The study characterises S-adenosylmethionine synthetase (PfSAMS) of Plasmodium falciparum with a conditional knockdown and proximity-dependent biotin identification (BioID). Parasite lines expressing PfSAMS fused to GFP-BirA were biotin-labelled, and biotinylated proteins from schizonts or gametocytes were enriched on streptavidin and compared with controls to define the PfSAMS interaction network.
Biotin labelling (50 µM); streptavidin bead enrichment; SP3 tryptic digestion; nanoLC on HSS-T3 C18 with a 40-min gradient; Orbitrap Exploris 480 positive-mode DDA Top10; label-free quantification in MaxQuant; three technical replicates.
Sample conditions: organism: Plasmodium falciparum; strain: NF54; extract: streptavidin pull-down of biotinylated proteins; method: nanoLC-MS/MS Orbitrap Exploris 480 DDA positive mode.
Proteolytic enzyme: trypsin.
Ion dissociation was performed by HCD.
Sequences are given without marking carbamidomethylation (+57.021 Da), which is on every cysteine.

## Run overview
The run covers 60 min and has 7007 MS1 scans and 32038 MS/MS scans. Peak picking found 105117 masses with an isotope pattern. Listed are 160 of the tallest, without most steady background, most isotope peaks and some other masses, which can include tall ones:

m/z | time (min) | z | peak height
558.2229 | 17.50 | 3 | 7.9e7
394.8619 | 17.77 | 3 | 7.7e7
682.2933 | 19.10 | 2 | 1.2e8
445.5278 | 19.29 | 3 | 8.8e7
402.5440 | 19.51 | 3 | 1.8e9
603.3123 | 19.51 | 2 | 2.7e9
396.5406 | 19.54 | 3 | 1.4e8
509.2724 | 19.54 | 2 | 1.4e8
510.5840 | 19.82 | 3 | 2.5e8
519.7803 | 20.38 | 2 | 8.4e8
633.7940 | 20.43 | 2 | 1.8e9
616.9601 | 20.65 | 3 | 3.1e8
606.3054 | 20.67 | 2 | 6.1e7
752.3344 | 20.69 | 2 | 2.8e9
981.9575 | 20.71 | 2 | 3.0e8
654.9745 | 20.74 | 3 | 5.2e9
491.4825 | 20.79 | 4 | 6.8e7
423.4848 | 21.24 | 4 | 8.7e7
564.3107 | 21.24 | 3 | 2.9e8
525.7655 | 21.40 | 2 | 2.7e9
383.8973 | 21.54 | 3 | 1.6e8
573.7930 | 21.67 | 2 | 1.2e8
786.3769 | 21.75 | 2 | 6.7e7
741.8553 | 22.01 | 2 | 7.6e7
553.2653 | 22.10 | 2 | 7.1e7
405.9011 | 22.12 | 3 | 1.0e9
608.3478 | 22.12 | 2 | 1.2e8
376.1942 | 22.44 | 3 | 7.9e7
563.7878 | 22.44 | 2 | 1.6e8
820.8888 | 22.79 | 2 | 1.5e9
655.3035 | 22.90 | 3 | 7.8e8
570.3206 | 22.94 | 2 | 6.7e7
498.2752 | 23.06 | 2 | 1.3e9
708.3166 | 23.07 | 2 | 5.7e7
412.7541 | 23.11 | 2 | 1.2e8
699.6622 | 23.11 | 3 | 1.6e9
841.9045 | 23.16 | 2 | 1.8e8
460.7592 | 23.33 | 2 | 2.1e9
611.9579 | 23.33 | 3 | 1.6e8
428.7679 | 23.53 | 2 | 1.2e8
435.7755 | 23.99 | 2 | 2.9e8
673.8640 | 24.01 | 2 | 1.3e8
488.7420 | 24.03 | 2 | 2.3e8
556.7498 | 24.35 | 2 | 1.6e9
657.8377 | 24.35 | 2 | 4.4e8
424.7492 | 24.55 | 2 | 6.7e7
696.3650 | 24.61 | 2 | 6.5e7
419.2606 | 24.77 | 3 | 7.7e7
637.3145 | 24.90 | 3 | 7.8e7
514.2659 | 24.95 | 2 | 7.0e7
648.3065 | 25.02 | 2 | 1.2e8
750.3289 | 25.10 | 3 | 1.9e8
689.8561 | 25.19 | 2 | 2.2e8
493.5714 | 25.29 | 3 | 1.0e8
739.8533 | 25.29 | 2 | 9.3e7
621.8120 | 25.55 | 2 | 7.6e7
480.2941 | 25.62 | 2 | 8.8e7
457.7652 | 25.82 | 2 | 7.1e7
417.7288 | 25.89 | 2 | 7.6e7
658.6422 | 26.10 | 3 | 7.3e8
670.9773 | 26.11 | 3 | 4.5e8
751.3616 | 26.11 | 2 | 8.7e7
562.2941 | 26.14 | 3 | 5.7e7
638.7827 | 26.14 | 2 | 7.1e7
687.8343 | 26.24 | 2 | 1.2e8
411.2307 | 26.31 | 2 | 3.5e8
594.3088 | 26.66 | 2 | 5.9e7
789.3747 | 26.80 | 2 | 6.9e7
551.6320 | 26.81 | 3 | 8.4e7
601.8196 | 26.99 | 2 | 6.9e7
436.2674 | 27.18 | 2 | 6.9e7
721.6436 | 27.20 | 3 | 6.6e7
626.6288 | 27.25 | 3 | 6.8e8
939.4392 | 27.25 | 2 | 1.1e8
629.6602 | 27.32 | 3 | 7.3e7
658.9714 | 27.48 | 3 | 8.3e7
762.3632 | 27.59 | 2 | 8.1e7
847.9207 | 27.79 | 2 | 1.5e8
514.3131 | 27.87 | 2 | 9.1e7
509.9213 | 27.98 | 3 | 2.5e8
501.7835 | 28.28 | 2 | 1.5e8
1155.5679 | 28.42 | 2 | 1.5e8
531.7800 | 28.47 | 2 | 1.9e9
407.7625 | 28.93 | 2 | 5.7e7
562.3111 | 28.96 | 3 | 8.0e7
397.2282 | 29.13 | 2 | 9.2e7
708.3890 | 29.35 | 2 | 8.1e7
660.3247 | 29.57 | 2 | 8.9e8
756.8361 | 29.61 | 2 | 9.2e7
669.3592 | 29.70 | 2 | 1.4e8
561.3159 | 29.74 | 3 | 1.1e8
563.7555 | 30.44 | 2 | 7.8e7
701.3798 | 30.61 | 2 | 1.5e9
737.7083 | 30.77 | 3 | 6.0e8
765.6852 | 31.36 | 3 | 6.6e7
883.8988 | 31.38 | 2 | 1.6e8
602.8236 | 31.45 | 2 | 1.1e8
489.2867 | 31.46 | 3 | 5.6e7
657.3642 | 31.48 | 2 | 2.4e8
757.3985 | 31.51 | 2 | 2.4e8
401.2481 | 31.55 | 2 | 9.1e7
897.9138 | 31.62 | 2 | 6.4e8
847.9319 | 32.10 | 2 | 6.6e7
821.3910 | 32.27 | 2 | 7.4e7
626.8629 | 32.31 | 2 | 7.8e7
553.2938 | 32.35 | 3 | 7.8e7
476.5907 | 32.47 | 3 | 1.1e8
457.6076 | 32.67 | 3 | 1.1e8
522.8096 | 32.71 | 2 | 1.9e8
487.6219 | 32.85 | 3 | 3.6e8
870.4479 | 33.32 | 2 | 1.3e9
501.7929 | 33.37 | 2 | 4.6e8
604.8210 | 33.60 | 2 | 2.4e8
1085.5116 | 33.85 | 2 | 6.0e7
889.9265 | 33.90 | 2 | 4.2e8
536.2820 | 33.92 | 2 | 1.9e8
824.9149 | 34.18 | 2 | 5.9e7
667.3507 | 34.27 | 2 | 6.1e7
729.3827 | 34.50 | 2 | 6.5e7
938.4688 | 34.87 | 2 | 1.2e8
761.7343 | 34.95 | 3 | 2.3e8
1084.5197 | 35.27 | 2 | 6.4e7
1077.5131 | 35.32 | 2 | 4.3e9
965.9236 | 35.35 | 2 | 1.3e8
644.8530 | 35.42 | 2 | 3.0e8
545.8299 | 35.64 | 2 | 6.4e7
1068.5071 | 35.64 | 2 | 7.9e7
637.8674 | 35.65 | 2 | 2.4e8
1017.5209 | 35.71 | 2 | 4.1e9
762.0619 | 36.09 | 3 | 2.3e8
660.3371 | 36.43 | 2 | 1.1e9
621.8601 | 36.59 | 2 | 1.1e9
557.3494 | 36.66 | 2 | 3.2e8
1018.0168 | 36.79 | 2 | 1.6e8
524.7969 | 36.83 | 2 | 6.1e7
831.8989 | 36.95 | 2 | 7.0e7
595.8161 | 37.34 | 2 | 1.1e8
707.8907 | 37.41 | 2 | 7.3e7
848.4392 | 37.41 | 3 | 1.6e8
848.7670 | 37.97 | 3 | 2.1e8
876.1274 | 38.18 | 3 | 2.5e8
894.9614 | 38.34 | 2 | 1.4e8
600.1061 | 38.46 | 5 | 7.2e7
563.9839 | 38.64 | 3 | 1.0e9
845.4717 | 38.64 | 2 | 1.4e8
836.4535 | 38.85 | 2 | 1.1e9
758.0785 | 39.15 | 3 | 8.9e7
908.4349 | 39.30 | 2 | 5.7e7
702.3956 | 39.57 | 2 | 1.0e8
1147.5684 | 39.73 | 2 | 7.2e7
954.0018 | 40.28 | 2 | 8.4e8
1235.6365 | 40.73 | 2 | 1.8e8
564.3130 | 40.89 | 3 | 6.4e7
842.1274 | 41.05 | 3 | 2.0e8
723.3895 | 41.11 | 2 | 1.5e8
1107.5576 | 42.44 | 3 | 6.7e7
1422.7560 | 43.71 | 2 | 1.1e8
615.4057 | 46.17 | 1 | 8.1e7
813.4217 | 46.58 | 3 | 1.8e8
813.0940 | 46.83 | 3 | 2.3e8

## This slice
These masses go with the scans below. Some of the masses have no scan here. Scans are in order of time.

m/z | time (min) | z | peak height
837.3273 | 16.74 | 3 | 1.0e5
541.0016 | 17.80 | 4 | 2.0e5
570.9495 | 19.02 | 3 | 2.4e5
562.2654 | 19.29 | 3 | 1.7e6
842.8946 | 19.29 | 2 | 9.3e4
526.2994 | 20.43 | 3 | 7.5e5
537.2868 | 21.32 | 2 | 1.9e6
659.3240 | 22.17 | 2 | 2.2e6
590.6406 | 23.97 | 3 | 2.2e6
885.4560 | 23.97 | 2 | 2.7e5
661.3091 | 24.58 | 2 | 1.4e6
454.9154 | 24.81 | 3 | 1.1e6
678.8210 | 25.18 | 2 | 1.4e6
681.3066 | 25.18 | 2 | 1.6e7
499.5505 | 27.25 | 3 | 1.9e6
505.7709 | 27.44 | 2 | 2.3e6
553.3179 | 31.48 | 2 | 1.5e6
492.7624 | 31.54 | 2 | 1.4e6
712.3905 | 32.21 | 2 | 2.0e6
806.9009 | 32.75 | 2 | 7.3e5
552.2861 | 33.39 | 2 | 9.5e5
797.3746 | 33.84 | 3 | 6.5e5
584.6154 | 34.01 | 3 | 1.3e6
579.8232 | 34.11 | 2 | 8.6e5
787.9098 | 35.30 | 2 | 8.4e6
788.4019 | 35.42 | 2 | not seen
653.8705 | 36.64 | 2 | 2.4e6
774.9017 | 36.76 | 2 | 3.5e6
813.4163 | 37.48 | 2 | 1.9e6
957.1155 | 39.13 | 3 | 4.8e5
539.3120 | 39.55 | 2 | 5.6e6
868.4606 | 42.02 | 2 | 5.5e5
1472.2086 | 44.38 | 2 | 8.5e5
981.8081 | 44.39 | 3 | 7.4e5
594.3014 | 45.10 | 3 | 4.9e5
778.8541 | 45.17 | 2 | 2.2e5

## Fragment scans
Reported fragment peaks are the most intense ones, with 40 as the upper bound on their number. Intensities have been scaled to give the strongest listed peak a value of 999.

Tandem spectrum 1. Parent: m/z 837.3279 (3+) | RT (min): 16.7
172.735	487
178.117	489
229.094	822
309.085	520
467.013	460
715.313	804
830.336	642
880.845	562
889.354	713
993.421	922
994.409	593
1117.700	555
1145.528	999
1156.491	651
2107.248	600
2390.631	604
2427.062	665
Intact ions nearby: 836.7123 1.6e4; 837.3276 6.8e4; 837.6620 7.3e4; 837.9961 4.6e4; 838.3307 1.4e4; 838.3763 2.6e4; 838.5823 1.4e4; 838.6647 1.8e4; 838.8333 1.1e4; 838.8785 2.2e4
Suggested sequence: NNNNNYNNDNYYYDHNDSSR
P(correct): 60%
Other candidates: none of these 40%
Peak assignments:
b2: 229.094
y6: 715.313
y7: 830.336
y8: 993.421

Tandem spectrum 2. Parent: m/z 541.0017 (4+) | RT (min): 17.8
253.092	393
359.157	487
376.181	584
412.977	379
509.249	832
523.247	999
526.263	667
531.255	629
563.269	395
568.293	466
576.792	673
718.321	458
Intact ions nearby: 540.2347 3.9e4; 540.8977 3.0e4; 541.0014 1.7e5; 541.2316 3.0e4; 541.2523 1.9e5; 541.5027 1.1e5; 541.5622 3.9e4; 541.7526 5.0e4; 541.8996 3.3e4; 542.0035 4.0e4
Suggested sequence: KNEHVLNTDTENNEFNDK
P(correct): 90%
Peak assignments:
y3-NH3: 359.157
y3: 376.181
b4: 509.249
y4: 523.247
b9++: 526.263
b10++: 576.792

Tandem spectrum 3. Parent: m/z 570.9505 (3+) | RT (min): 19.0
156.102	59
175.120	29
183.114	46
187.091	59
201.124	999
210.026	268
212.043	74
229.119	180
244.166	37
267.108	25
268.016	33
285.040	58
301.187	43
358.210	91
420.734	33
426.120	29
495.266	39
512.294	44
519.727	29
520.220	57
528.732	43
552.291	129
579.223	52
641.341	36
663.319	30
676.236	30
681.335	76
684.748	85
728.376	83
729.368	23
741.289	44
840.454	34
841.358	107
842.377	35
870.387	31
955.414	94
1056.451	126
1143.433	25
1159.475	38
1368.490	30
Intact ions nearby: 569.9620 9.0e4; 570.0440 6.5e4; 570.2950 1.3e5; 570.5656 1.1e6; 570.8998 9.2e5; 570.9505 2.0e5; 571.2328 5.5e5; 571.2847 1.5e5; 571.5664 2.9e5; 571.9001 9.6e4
Suggested sequence: NNLHNYNISETVHR
P(correct): 90%
Peak assignments:
y1: 175.120
y4-NH3: 495.266
y4: 512.294
y5: 641.341
y6: 728.376
b7: 870.387

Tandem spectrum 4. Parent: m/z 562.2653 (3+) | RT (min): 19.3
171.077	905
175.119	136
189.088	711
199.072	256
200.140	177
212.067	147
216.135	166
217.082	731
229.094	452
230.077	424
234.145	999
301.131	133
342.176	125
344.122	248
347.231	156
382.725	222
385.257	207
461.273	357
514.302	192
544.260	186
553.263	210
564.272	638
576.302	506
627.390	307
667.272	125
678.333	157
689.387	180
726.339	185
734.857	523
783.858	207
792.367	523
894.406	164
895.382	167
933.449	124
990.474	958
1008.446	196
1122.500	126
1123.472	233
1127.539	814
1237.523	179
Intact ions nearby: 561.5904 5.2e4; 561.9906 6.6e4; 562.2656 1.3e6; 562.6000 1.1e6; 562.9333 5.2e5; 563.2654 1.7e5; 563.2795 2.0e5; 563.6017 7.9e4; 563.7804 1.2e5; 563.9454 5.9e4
Suggested sequence: TDNNIHGDEIDNISK
P(correct): 99%
Peak assignments:
a2: 189.088
b2-H2O: 199.072
y2-H2O: 216.135
b2: 217.082
int(NN): 229.094
int(DN): 230.077
y2: 234.145
int(NNI): 342.176
int(DNN): 344.122
y3: 347.231
y4: 461.273
y10++: 564.272
y5: 576.302
y6: 689.387
y13-NH3++: 726.339
y13++: 734.857
y14-NH3++: 783.858
y14++: 792.367
y8: 933.449
y9: 990.474
y10: 1127.539

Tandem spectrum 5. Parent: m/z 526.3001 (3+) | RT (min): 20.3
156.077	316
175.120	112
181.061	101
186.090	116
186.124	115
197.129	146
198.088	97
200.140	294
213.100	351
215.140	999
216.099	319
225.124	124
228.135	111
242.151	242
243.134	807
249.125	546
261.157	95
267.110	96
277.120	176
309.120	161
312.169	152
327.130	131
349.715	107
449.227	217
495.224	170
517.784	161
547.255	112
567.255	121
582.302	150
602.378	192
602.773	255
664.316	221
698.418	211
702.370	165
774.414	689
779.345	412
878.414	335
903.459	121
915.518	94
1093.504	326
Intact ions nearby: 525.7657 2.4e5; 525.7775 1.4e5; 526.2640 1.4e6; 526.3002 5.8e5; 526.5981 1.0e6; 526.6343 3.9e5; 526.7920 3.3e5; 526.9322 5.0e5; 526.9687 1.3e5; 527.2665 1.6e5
Suggested sequence: NLEHISGKPININK
P(correct): 60%
Other candidates: none of these 40%
Peak assignments:
a2: 200.140
b2: 228.135
y2: 261.157
y6++: 349.715
y6: 698.418

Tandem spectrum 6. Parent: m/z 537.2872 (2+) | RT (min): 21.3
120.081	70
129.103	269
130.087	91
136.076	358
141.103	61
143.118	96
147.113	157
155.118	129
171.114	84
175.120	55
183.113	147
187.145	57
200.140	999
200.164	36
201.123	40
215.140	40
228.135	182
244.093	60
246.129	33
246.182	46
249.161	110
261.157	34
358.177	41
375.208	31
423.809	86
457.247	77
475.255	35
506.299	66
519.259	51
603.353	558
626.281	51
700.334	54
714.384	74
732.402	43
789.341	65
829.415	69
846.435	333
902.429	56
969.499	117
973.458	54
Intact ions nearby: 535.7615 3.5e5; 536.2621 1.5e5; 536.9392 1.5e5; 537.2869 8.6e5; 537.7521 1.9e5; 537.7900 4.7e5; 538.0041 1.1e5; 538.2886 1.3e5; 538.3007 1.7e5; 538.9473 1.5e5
Suggested sequence: NINEPPYVK
P(correct): 99%
Peak assignments:
y1-H2O: 129.103
y1-NH3: 130.087
immonium Y: 136.076
y1: 147.113
a2: 200.140
b2: 228.135
int(NE): 244.093
y2: 246.182
int(PPY): 358.177
int(PPYV): 457.247
y4: 506.299
y5: 603.353
y6-H2O: 714.384
y6: 732.402
y7-NH3: 829.415
y7: 846.435

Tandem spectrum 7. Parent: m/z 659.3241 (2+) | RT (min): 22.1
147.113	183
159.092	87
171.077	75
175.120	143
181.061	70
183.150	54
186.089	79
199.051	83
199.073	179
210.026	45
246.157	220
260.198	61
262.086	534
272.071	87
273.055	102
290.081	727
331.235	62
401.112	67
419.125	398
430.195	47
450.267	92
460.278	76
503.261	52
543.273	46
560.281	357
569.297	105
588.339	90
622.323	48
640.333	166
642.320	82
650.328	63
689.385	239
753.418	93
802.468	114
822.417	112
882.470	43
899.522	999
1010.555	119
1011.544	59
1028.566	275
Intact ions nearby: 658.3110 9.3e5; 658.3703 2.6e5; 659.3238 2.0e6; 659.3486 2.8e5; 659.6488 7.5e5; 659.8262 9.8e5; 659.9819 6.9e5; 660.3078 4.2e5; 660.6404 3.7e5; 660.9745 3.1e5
Suggested sequence: CEEPLTQEAIK
P(correct): 99%
Peak assignments:
y1: 147.113
y2: 260.198
a2: 262.086
b2-H2O: 272.071
b2: 290.081
y3: 331.235
b3-H2O: 401.112
b3: 419.125
int(TQEA): 430.195
y8++: 450.267
y4: 460.278
int(PLTQE): 569.297
y5: 588.339
int(PLTQEA): 640.333
y6: 689.385
y7: 802.468
y8: 899.522
y9-H2O: 1010.555
y9-NH3: 1011.544
y9: 1028.566

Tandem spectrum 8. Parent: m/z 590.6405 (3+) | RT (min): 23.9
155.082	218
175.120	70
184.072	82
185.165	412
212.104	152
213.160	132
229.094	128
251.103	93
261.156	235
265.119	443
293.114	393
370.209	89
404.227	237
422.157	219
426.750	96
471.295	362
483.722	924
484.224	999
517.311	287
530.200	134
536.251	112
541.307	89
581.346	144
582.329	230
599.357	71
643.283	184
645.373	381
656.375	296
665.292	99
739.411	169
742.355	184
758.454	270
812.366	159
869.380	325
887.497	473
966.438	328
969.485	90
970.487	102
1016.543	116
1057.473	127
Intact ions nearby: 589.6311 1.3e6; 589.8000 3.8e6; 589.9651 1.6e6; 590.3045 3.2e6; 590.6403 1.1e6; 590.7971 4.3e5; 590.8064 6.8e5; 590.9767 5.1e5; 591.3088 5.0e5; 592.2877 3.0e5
Suggested sequence: DYNHIVSNNIQPINK via the M+1 peak
P(correct): 99%
Peak assignments:
a2: 251.103
y2: 261.156
y4: 471.295
b4: 530.200
y5-NH3: 582.329
y5: 599.357
b5: 643.283
b6: 742.355
b7-NH3: 812.366
b9: 1057.473

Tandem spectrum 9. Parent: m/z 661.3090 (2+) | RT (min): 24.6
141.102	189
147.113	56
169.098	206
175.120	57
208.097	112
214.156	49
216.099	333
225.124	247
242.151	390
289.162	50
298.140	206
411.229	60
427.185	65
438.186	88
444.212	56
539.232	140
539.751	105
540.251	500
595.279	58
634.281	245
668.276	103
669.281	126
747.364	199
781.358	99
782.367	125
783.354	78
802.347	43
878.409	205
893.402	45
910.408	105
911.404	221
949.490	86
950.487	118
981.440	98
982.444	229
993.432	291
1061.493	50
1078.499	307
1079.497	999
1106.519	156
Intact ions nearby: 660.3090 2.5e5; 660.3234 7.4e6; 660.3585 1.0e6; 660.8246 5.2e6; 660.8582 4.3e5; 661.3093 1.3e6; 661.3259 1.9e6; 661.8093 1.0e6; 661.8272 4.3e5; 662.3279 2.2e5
Suggested sequence: TNLDMLSEENR
P(correct): 99%
Peak assignments:
y1: 175.120
b2: 216.099
y2: 289.162
b4-NH3: 427.185
b4: 444.212
y5: 634.281
y6: 747.364
y7: 878.409
y8: 993.432
y9: 1106.519
Likely also present: LQPAEIETCMK/2 at m/z 660.32, with y1 147.113, b2 242.151, y3 438.186, y4 539.232, y5 668.276, y6 781.358, y7 910.408, y8 981.440, y9 1078.499

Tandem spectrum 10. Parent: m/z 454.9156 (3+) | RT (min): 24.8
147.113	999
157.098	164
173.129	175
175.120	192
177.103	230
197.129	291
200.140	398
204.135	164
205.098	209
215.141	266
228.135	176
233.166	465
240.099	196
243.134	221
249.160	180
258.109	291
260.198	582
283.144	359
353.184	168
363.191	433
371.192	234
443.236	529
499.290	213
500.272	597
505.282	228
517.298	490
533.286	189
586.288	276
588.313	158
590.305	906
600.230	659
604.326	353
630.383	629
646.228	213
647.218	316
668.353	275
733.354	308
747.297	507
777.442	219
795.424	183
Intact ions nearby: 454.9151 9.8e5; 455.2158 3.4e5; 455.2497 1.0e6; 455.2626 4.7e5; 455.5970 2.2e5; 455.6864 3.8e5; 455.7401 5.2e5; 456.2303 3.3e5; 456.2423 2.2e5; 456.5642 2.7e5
Suggested sequence: AKQEEFLQEIK
P(correct): 99%
Peak assignments:
y1: 147.113
b2: 200.140
y2: 260.198
int(LQE-H2O): 353.184
int(LQE): 371.192
y4-H2O: 499.290
y4-NH3: 500.272
y4: 517.298
b5: 586.288
y5: 630.383
b6: 733.354

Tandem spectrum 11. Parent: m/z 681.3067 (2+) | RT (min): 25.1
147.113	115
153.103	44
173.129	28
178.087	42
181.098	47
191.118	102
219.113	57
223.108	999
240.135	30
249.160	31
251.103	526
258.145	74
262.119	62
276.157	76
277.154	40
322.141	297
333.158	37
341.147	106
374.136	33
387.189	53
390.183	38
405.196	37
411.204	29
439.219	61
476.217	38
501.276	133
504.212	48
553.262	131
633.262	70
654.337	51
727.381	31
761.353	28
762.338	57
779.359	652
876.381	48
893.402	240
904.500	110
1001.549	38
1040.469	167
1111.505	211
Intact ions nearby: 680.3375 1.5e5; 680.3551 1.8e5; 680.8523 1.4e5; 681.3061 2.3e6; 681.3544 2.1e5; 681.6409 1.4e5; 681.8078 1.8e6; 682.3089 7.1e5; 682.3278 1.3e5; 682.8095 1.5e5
Suggested sequence: SYAFNPENYEK
P(correct): 99%
Peak assignments:
y1: 147.113
int(AF-CO): 191.118
int(AF): 219.113
a2: 223.108
b2: 251.103
y2-H2O: 258.145
int(FN): 262.119
y2: 276.157
b3: 322.141
int(AFN): 333.158
int(NPE): 341.147
y6++: 390.183
y3: 439.219
int(PENY): 504.212
y4: 553.262
y6-H2O: 761.353
y6-NH3: 762.338
y6: 779.359
y7-NH3: 876.381
y7: 893.402
y8: 1040.469
y9: 1111.505

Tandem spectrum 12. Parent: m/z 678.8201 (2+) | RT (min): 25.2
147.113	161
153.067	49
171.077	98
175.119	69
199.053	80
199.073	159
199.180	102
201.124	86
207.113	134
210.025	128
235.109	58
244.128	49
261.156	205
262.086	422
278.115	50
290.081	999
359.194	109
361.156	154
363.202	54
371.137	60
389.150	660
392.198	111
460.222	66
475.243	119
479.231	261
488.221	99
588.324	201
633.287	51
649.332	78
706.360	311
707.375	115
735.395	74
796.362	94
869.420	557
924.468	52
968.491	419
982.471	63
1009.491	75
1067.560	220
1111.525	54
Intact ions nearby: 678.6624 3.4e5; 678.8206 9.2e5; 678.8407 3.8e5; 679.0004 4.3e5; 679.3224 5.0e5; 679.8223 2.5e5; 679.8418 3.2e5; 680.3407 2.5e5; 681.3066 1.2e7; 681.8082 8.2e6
Suggested sequence: CEVVYGGISMNK
P(correct): 99%
Peak assignments:
y1: 147.113
int(IS): 201.124
y2-NH3: 244.128
y2: 261.156
a2: 262.086
int(YGG): 278.115
b2: 290.081
a3: 361.156
b3-H2O: 371.137
b3: 389.150
y3: 392.198
a4: 460.222
y4: 479.231
b4: 488.221
y6: 649.332
y7: 706.360
y8: 869.420
y9: 968.491
y10: 1067.560
Likely also present: RGNFLFTSESVNEGHPDK/3 at m/z 678.66, with y3 359.194, b4 475.243, b5 588.324, b6 735.395, y7 796.362

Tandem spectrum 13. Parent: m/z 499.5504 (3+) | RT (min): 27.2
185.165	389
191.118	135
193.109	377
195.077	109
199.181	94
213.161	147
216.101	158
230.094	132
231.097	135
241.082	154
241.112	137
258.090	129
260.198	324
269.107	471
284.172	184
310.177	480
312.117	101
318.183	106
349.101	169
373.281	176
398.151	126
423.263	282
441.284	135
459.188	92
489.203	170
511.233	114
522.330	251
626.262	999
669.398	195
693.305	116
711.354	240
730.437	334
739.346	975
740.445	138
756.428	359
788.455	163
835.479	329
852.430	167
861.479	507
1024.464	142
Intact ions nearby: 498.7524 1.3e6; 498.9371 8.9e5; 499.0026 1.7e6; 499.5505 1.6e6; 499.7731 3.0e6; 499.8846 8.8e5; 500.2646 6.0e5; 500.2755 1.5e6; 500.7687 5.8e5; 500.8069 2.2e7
Suggested sequence: TNPCSLMDYMHK
P(correct): 90%
Peak assignments:
b2: 216.101
y2: 284.172
y5: 693.305
y8: 1024.464

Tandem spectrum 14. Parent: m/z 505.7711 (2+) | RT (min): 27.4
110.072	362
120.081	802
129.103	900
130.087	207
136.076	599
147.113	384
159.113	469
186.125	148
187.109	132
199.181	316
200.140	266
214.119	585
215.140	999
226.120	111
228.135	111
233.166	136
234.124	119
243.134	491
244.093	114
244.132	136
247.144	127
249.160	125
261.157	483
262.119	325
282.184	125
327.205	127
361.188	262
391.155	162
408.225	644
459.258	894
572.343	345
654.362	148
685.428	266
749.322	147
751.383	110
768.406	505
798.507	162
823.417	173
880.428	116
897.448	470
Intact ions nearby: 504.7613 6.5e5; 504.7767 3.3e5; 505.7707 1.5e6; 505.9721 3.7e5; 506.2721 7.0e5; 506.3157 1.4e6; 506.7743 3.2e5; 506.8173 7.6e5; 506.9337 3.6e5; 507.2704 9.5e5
Suggested sequence: IENFVFNK
P(correct): 99%
Peak assignments:
immonium F: 120.081
y1-H2O: 129.103
y1-NH3: 130.087
y1: 147.113
a2: 215.140
int(NF-CO): 234.124
b2: 243.134
int(EN): 244.093
y2-NH3: 244.132
int(FV): 247.144
y2: 261.157
int(NF): 262.119
int(NFV): 361.188
y3: 408.225
y5: 654.362
y6-NH3: 751.383
y6: 768.406
y7-NH3: 880.428
y7: 897.448
Likely also present: VNIIIPNTK/2 at m/z 506.32, with b2 214.119, b3 327.205, y4 459.258, y5 572.343, y6 685.428, y7 798.507

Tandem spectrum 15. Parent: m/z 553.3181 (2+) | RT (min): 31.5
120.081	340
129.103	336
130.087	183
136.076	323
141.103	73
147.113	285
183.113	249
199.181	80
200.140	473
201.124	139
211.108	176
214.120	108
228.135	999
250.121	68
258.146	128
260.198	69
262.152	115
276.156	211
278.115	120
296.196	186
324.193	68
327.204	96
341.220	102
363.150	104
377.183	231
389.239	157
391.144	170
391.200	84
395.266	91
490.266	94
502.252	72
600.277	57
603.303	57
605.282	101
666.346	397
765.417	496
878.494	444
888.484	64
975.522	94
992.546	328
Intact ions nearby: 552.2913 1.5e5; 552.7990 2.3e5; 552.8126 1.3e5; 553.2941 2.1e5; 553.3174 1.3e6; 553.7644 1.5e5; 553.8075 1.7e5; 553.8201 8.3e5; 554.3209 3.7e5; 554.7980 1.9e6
Suggested sequence: INIVNYIEK
P(correct): 90%
Other candidates: LNLVNIYEK 5%
Different peptides fit this precursor.
Peak assignments under the best match:
y1-H2O: 129.103
y1-NH3: 130.087
immonium Y: 136.076
y1: 147.113
a2: 200.140
b2-NH3: 211.108
int(VN): 214.120
b2: 228.135
int(NY-CO): 250.121
y2-H2O: 258.146
y2: 276.156
int(NY): 278.115
b3-NH3: 324.193
int(NIV): 327.204
b3: 341.220
int(VNY): 377.183
y3: 389.239
int(NYI): 391.200
int(IVNY): 490.266
y5: 666.346
y6: 765.417
y7: 878.494
y8-NH3: 975.522
y8: 992.546

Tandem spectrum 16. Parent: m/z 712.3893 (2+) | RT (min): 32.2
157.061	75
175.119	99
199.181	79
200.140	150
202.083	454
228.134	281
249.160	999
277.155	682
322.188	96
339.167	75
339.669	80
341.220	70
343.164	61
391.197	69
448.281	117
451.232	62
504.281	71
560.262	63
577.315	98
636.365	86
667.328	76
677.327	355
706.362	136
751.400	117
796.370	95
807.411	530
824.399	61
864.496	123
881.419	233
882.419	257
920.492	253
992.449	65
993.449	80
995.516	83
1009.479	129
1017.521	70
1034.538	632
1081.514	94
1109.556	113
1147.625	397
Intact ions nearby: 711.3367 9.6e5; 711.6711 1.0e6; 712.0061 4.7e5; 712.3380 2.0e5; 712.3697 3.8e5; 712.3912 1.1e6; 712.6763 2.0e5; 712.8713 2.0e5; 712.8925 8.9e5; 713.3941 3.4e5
Suggested sequence: YLINITEESTLK
P(correct): 99%
Peak assignments:
int(IN-CO): 200.140
int(IN): 228.134
a2: 249.160
b2: 277.155
int(LIN): 341.220
y4: 448.281
b4: 504.281
y5: 577.315
y6: 706.362
y7: 807.411
y8: 920.492
y9-NH3: 1017.521
y9: 1034.538
y10: 1147.625
Likely also present: GVMEHLEQQAQGFPEEFR/3 at m/z 711.34, with y1 175.119, y2 322.188, y3 451.232, b6 667.328, y5 677.327, b7 796.370, y6 824.399, y7 881.419, y8 1009.479

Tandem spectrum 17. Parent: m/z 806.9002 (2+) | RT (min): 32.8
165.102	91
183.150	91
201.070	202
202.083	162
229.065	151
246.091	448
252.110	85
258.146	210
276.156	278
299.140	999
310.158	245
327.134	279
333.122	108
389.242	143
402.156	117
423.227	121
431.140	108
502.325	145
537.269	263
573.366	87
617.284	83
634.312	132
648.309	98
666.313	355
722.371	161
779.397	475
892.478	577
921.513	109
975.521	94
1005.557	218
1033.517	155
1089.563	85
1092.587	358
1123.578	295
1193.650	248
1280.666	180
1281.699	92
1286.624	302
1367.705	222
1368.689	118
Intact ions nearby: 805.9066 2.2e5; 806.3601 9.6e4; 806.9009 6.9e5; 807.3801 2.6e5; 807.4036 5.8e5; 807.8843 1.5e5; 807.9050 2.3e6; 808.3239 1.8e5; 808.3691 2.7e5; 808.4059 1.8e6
Suggested sequence: MNSSTSIIIENFEK
P(correct): 99%
Peak assignments:
int(NS): 202.083
b2-NH3: 229.065
b2: 246.091
y2-H2O: 258.146
y2: 276.156
b3: 333.122
y3: 423.227
y4: 537.269
y5-H2O: 648.309
y5: 666.313
y6: 779.397
y7: 892.478
y8: 1005.557
y9: 1092.587
y10: 1193.650
y11: 1280.666
y12: 1367.705
Likely also present: YYYSDNSFALLEK/2 at m/z 806.88, with b2 327.134, y3 389.242, y4 502.325, y5 573.366, y11 1286.624

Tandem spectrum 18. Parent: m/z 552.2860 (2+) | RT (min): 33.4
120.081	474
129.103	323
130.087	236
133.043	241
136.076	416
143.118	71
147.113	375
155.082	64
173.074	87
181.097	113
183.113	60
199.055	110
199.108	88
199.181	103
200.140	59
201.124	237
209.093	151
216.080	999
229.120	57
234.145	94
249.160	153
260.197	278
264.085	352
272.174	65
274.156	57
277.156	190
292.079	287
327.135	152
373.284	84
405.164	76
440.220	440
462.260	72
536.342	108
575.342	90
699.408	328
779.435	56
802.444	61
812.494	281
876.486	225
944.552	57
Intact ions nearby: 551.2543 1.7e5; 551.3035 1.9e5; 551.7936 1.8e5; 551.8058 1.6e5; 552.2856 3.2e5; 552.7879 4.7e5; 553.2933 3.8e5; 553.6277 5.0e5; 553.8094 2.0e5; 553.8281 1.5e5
Suggested sequence: CMIYYIIK
P(correct): 99%
Peak assignments:
y1-H2O: 129.103
y1-NH3: 130.087
a1: 133.043
immonium Y: 136.076
y1: 147.113
y2: 260.197
a2: 264.085
b2: 292.079
y3: 373.284
b3: 405.164
int(IYY): 440.220
y4: 536.342
y5: 699.408
y6: 812.494

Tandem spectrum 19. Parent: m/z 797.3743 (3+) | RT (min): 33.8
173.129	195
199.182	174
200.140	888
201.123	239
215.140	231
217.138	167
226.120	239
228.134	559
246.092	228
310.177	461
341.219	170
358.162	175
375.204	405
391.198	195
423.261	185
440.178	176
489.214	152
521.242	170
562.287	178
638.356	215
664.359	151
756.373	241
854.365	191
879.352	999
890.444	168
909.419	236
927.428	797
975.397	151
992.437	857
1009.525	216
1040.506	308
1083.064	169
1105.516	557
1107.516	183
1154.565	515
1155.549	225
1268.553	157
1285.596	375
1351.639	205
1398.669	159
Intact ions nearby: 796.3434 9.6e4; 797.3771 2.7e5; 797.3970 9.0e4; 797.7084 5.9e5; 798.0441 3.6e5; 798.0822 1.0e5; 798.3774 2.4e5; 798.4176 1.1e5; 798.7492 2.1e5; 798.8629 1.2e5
Suggested sequence: NKYDENDIIMNLECTNIYK
P(correct): 99%
Peak assignments:
int(NL-CO): 200.140
b2-NH3: 226.120
int(NL): 228.134
int(MN): 246.092
y2: 310.177
int(NIY): 391.198
y3: 423.261
b7++: 440.178
int(CTNI): 489.214
b4: 521.242
y5: 638.356
y12++: 756.373
b7: 879.352
y7-H2O: 909.419
y7: 927.428
b8-NH3: 975.397
b8: 992.437
y8: 1040.506
b9: 1105.516
y9: 1154.565
y10-NH3: 1268.553
y10: 1285.596
y11: 1398.669

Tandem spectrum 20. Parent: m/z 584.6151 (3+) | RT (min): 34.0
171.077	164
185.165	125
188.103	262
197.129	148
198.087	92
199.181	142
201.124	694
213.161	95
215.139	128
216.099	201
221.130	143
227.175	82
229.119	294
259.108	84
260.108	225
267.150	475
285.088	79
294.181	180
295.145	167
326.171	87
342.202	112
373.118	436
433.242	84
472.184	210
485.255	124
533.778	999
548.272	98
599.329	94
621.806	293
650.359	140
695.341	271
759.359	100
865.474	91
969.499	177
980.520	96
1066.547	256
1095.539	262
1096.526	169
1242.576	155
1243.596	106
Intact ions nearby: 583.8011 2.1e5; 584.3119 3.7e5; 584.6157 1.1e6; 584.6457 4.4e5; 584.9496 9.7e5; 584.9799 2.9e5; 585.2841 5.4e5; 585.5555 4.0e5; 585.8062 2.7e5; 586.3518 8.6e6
Suggested sequence: NTFFFDDSKENIFK
P(correct): 99%
Peak assignments:
a2: 188.103
b2-H2O: 198.087
b2: 216.099
y2: 294.181
y7++: 433.242
y9++: 548.272
y10++: 621.806
y5: 650.359
y11++: 695.341
y7: 865.474
y8: 980.520
y9: 1095.539
y10: 1242.576

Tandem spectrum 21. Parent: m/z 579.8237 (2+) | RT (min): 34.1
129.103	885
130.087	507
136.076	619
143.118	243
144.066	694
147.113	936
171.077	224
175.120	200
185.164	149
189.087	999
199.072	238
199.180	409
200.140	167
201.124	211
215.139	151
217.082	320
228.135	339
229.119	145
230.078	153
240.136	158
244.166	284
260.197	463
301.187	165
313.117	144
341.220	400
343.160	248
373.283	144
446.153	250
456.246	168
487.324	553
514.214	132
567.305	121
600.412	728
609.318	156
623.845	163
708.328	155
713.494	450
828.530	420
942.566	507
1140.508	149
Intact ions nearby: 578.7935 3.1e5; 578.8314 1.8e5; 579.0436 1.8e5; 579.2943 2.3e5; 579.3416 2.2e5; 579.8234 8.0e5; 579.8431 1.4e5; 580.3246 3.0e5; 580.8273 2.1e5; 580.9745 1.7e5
Suggested sequence: DTNDLINIIK
P(correct): 99%
Peak assignments:
y1-H2O: 129.103
y1-NH3: 130.087
y1: 147.113
a2: 189.087
b2-H2O: 199.072
int(IN-CO): 200.140
int(DL-CO): 201.124
b2: 217.082
int(IN): 228.135
int(DL): 229.119
int(ND): 230.078
y2: 260.197
b3-H2O: 313.117
int(LIN): 341.220
int(NDL): 343.160
y3: 373.283
b4: 446.153
int(NDLI): 456.246
y4: 487.324
y5: 600.412
y6: 713.494
y7: 828.530
y8: 942.566

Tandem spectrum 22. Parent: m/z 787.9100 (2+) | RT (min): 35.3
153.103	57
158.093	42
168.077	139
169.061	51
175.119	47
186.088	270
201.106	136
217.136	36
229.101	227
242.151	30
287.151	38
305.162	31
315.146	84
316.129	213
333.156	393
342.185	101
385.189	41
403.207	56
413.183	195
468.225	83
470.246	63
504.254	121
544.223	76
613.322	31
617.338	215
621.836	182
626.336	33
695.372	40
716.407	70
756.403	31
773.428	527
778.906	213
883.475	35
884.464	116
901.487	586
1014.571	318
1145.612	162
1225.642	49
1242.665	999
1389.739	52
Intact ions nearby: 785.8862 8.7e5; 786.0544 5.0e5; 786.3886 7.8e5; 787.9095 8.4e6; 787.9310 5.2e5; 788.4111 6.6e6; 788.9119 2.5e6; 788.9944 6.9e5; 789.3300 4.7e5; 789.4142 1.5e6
Suggested sequence: QGFPMIQGVLTNNR
P(correct): 99%
Peak assignments:
a2: 158.093
b2-H2O: 168.077
b2-NH3: 169.061
y1: 175.119
b2: 186.088
int(PM-CO): 201.106
int(PM): 229.101
int(IQ): 242.151
a3: 305.162
b3-H2O: 315.146
b3-NH3: 316.129
b3: 333.156
int(PMI): 342.185
y3: 403.207
b4-NH3: 413.183
int(PMIQ): 470.246
y4: 504.254
b5-NH3: 544.223
y11-NH3++: 613.322
y5: 617.338
y11++: 621.836
int(PMIQGV): 626.336
y12++: 695.372
y6: 716.407
y7-NH3: 756.403
y7: 773.428
p-H2O++: 778.906
y8-H2O: 883.475
y8-NH3: 884.464
y8: 901.487
y9: 1014.571
y10: 1145.612
y11-NH3: 1225.642
y11: 1242.665
y12: 1389.739

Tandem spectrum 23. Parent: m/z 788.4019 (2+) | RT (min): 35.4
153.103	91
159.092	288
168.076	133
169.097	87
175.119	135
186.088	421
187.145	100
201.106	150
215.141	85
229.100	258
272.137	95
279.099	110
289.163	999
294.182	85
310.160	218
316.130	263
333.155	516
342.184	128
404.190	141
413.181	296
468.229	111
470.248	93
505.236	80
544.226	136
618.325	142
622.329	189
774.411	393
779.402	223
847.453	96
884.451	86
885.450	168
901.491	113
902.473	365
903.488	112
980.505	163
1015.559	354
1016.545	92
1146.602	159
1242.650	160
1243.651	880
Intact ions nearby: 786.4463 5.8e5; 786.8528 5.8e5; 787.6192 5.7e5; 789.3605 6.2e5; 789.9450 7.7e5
Relative to scan 22, this peptide measures about 0.98 Da heavier. Recurring here: that scan's b2, b3 and y1. Moved by the same mass: that scan's y3 to 404.190, y4 to 505.236, y5 to 618.325, y7 to 774.411, y8 to 902.473.
Suggested sequence: QGFPMIQGVLTN[Deamidated]NR
P(correct): 99%
Peak assignments:
b2-H2O: 168.076
y1: 175.119
b2: 186.088
int(LT-CO): 187.145
int(PM-CO): 201.106
int(LT): 215.141
int(PM): 229.100
y2-NH3: 272.137
y2: 289.163
b3-NH3: 316.130
b3: 333.155
int(PMI): 342.184
y3: 404.190
b4-NH3: 413.181
int(PMIQ): 470.248
y4: 505.236
b5-NH3: 544.226
y5: 618.325
y11++: 622.329
y7: 774.411
p-H2O++: 779.402
y8-NH3: 885.450
y8: 902.473
y9: 1015.559
y10: 1146.602
y11: 1243.651

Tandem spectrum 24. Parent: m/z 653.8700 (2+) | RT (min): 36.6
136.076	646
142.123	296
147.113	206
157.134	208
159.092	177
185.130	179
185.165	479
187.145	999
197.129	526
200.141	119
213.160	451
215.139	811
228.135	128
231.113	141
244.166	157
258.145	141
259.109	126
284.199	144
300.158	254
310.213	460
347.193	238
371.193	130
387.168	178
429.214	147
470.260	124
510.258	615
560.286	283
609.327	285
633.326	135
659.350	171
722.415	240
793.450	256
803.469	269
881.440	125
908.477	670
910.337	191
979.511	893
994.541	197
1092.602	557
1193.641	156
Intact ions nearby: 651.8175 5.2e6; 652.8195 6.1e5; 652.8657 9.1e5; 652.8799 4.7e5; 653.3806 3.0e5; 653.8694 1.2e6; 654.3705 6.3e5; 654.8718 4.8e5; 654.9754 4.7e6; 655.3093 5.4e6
Suggested sequence: LTLADALVYAEK
P(correct): 99%
Peak assignments:
immonium Y: 136.076
y1: 147.113
int(LA-CO): 157.134
int(LA): 185.130
int(LV-CO): 185.165
a2: 187.145
b2-H2O: 197.129
int(LV): 213.160
b2: 215.139
y2-H2O: 258.145
int(ALV): 284.199
int(LAD): 300.158
b3-H2O: 310.213
y3: 347.193
int(LADA): 371.193
y4: 510.258
y5: 609.327
y6: 722.415
y7: 793.450
y8: 908.477
y9: 979.511
y10: 1092.602
y11: 1193.641

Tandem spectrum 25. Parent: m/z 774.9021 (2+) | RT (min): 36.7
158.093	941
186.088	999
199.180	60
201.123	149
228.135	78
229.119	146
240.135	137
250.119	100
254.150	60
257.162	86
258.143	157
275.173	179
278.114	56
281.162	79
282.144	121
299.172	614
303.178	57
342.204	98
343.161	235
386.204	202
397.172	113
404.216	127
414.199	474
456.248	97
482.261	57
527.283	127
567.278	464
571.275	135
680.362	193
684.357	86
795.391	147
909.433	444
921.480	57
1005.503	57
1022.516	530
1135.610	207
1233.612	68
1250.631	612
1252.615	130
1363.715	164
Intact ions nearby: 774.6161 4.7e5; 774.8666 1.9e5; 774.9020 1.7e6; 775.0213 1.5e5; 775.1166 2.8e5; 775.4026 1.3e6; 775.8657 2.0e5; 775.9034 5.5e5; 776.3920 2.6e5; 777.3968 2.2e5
Suggested sequence: NAIDILNDIYEQK
P(correct): 99%
Peak assignments:
a2: 158.093
b2: 186.088
int(ID-CO): 201.123
int(LN): 228.135
int(ID): 229.119
y2-H2O: 257.162
y2-NH3: 258.143
y2: 275.173
b3-H2O: 281.162
b3-NH3: 282.144
b3: 299.172
int(IDI): 342.204
int(LND): 343.161
y3-H2O: 386.204
b4-NH3: 397.172
y3: 404.216
b4: 414.199
int(DILN): 456.248
b5: 527.283
y4: 567.278
y5: 680.362
y6: 795.391
y7: 909.433
y8: 1022.516
y9: 1135.610
y10-NH3: 1233.612
y10: 1250.631
y11: 1363.715

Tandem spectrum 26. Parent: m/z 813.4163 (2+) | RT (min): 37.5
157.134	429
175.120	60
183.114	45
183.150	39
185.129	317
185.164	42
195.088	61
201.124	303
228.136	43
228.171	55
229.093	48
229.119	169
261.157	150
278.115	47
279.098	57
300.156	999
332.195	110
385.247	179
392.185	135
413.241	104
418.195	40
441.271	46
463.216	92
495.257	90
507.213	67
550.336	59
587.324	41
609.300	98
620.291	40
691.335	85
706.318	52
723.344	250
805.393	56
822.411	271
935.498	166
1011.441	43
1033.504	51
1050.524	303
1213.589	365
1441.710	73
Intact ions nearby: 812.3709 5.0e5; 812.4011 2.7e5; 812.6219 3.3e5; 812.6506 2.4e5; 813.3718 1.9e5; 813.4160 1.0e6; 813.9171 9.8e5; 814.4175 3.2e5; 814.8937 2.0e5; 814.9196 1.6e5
Suggested sequence: ALDIYDIVNNYANK
P(correct): 99%
Peak assignments:
a2: 157.134
b2: 185.129
int(LD-CO): 201.124
int(NN): 229.093
int(LD): 229.119
y2: 261.157
int(NY): 278.115
int(YD): 279.098
b3: 300.156
y3: 332.195
a4: 385.247
int(DIY): 392.185
b4: 413.241
y4: 495.257
int(DIYD): 507.213
y5: 609.300
b6: 691.335
y6-NH3: 706.318
y6: 723.344
y7-NH3: 805.393
y7: 822.411
y8: 935.498
y9-NH3: 1033.504
y9: 1050.524
y10: 1213.589
y12: 1441.710

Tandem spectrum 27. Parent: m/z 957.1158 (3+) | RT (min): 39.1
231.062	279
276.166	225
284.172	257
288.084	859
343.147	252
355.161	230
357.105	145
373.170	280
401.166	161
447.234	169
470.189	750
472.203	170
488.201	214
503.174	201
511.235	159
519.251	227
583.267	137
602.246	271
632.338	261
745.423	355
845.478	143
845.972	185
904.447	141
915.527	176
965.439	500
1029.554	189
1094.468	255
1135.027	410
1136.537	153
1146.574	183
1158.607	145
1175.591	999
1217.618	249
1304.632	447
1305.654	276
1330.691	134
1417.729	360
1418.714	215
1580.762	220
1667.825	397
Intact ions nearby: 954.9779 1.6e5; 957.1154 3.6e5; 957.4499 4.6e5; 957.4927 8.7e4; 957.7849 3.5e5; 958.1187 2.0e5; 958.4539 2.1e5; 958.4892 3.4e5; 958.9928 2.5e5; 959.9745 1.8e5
Suggested sequence: DDGISIPMNCVSYLEPISCSALYHK
P(correct): 99%
Peak assignments:
b2: 231.062
y2: 284.172
b3: 288.084
int(PMN): 343.147
a4: 373.170
b4: 401.166
y3: 447.234
b5-H2O: 470.189
b5: 488.201
int(PMNC): 503.174
b6-H2O: 583.267
int(PMNCV): 602.246
y8: 965.439
y19++: 1135.027
y10: 1175.591
y11: 1304.632
y12: 1417.729
y13: 1580.762
y14: 1667.825

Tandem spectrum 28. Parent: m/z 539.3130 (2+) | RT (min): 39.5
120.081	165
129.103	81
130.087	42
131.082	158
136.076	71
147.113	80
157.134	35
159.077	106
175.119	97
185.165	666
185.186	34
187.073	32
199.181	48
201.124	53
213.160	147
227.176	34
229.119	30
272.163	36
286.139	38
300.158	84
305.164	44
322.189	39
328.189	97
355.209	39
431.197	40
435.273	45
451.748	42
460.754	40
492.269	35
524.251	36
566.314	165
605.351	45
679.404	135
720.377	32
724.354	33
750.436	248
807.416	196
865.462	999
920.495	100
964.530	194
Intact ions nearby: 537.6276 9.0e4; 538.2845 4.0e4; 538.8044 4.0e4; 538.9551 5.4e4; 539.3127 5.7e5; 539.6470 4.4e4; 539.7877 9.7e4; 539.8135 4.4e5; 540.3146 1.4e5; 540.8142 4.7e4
Suggested sequence: IVDALMIFR
P(correct): 99%
Peak assignments:
immonium F: 120.081
int(DA-CO): 159.077
y1: 175.119
a2: 185.165
int(DA): 187.073
b2: 213.160
int(VDA): 286.139
int(DAL): 300.158
y2-NH3: 305.164
y2: 322.189
b3: 328.189
int(DALM): 431.197
y3: 435.273
y4: 566.314
y5: 679.404
y6: 750.436
y7: 865.462
y8: 964.530

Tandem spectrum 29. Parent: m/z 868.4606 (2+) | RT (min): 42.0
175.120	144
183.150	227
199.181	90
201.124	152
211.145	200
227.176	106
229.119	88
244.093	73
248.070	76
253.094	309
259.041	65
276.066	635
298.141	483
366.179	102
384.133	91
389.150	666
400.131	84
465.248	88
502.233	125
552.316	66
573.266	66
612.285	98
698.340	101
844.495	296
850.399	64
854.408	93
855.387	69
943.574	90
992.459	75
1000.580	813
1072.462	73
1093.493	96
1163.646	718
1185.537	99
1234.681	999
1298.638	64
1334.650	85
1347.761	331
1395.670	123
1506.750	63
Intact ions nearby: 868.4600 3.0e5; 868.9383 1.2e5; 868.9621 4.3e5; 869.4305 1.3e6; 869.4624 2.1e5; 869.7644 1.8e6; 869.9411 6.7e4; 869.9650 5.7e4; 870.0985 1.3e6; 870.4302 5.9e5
Suggested sequence: DCLIAYGVSNLLLER
P(correct): 99%
Peak assignments:
y1: 175.120
int(LI-CO): 199.181
int(LI): 227.176
a2: 248.070
b2: 276.066
b3: 389.150
b4: 502.233
b5: 573.266
y7: 844.495
y8: 943.574
y9: 1000.580
b10: 1093.493
y10: 1163.646
y11: 1234.681
y12: 1347.761
Likely also present: DHM[Oxidation]VLLEFVTAAGITHGMDELYK/3 at m/z 869.43, with b2 253.094, b3 400.131, b5 612.285, b7 854.408, y8 992.459, y12 1334.650

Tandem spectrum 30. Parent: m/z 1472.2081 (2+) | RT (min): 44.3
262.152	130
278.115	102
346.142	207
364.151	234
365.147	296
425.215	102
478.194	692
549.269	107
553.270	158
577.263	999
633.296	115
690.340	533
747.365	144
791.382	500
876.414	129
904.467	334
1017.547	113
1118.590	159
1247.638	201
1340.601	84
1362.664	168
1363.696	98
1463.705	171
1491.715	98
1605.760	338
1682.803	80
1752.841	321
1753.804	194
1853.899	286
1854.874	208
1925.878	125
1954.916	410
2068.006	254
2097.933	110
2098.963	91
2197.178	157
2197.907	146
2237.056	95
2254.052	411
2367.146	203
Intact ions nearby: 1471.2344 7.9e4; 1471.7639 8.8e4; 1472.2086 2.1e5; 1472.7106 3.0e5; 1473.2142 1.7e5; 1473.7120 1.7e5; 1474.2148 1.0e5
Suggested sequence: [Acetyl]-ASYNVLGELTTFNEDETIITHQYSR
P(correct): 99%
Peak assignments:
y2: 262.152
int(YN): 278.115
b3-H2O: 346.142
b3: 364.151
int(SYN): 365.147
y3: 425.215
b4: 478.194
a5: 549.269
y4: 553.270
b5: 577.263
b6: 690.340
b7: 747.365
y6: 791.382
b8: 876.414
y7: 904.467
y8: 1017.547
y9: 1118.590
y10: 1247.638
y11: 1362.664
p-NH3++: 1463.705
y12: 1491.715
y13: 1605.760
y14: 1752.841
y16: 1954.916
y17: 2068.006
b20-NH3: 2237.056
b20: 2254.052
y20: 2367.146

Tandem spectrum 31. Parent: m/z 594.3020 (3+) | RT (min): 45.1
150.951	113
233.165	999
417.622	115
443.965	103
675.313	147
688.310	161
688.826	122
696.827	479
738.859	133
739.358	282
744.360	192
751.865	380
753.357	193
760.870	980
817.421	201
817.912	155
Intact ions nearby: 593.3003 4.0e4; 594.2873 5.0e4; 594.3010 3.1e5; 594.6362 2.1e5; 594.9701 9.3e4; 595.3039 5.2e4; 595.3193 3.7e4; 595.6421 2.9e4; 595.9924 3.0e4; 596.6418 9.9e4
Suggested sequence: unassigned

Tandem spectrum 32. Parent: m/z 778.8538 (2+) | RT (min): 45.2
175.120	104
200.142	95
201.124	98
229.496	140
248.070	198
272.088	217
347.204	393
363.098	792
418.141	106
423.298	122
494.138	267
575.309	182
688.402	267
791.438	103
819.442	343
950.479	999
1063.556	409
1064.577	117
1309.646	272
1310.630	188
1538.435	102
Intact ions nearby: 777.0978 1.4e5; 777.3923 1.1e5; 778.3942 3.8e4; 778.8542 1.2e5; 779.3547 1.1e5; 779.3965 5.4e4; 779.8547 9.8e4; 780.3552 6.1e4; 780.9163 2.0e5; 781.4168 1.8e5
Suggested sequence: SCDMIMMILDATR
P(correct): 99%
Peak assignments:
y1: 175.120
b2: 248.070
y3: 347.204
b3: 363.098
b4: 494.138
y5: 575.309
y6: 688.402
y7: 819.442
y8: 950.479
y9: 1063.556
y11: 1309.646

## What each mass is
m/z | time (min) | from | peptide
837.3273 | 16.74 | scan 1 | NNNNNYNNDNYYYDHNDSSR (uncertain)
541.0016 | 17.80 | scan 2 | KNEHVLNTDTENNEFNDK
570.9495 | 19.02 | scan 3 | NNLHNYNISETVHR
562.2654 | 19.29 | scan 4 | TDNNIHGDEIDNISK
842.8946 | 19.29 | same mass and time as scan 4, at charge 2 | TDNNIHGDEIDNISK
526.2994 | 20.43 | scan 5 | NLEHISGKPININK (uncertain)
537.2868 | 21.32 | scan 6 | NINEPPYVK
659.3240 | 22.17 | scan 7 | CEEPLTQEAIK
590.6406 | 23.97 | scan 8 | DYNHIVSNNIQPINK via the M+1 peak
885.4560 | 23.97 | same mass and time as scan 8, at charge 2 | DYNHIVSNNIQPINK via the M+1 peak
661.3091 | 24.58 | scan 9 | TNLDMLSEENR
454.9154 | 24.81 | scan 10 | AKQEEFLQEIK
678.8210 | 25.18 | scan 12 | CEVVYGGISMNK
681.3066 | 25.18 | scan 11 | SYAFNPENYEK
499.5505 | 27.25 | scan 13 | TNPCSLMDYMHK
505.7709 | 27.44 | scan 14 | IENFVFNK
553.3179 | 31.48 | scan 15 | INIVNYIEK
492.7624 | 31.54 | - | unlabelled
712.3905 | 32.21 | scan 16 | YLINITEESTLK
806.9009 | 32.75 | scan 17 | MNSSTSIIIENFEK
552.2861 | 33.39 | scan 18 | CMIYYIIK
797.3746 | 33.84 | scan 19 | NKYDENDIIMNLECTNIYK
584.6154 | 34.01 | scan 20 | NTFFFDDSKENIFK
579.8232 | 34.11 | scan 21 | DTNDLINIIK
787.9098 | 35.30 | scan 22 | QGFPMIQGVLTNNR
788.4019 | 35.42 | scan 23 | QGFPMIQGVLTN[Deamidated]NR
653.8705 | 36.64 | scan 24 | LTLADALVYAEK
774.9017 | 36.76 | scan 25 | NAIDILNDIYEQK
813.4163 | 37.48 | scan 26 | ALDIYDIVNNYANK
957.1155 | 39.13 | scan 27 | DDGISIPMNCVSYLEPISCSALYHK
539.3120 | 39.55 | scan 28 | IVDALMIFR
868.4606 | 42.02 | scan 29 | DCLIAYGVSNLLLER
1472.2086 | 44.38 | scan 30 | [Acetyl]-ASYNVLGELTTFNEDETIITHQYSR
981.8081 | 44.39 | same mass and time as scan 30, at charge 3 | [Acetyl]-ASYNVLGELTTFNEDETIITHQYSR
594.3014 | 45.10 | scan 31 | unlabelled
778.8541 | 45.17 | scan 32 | SCDMIMMILDATR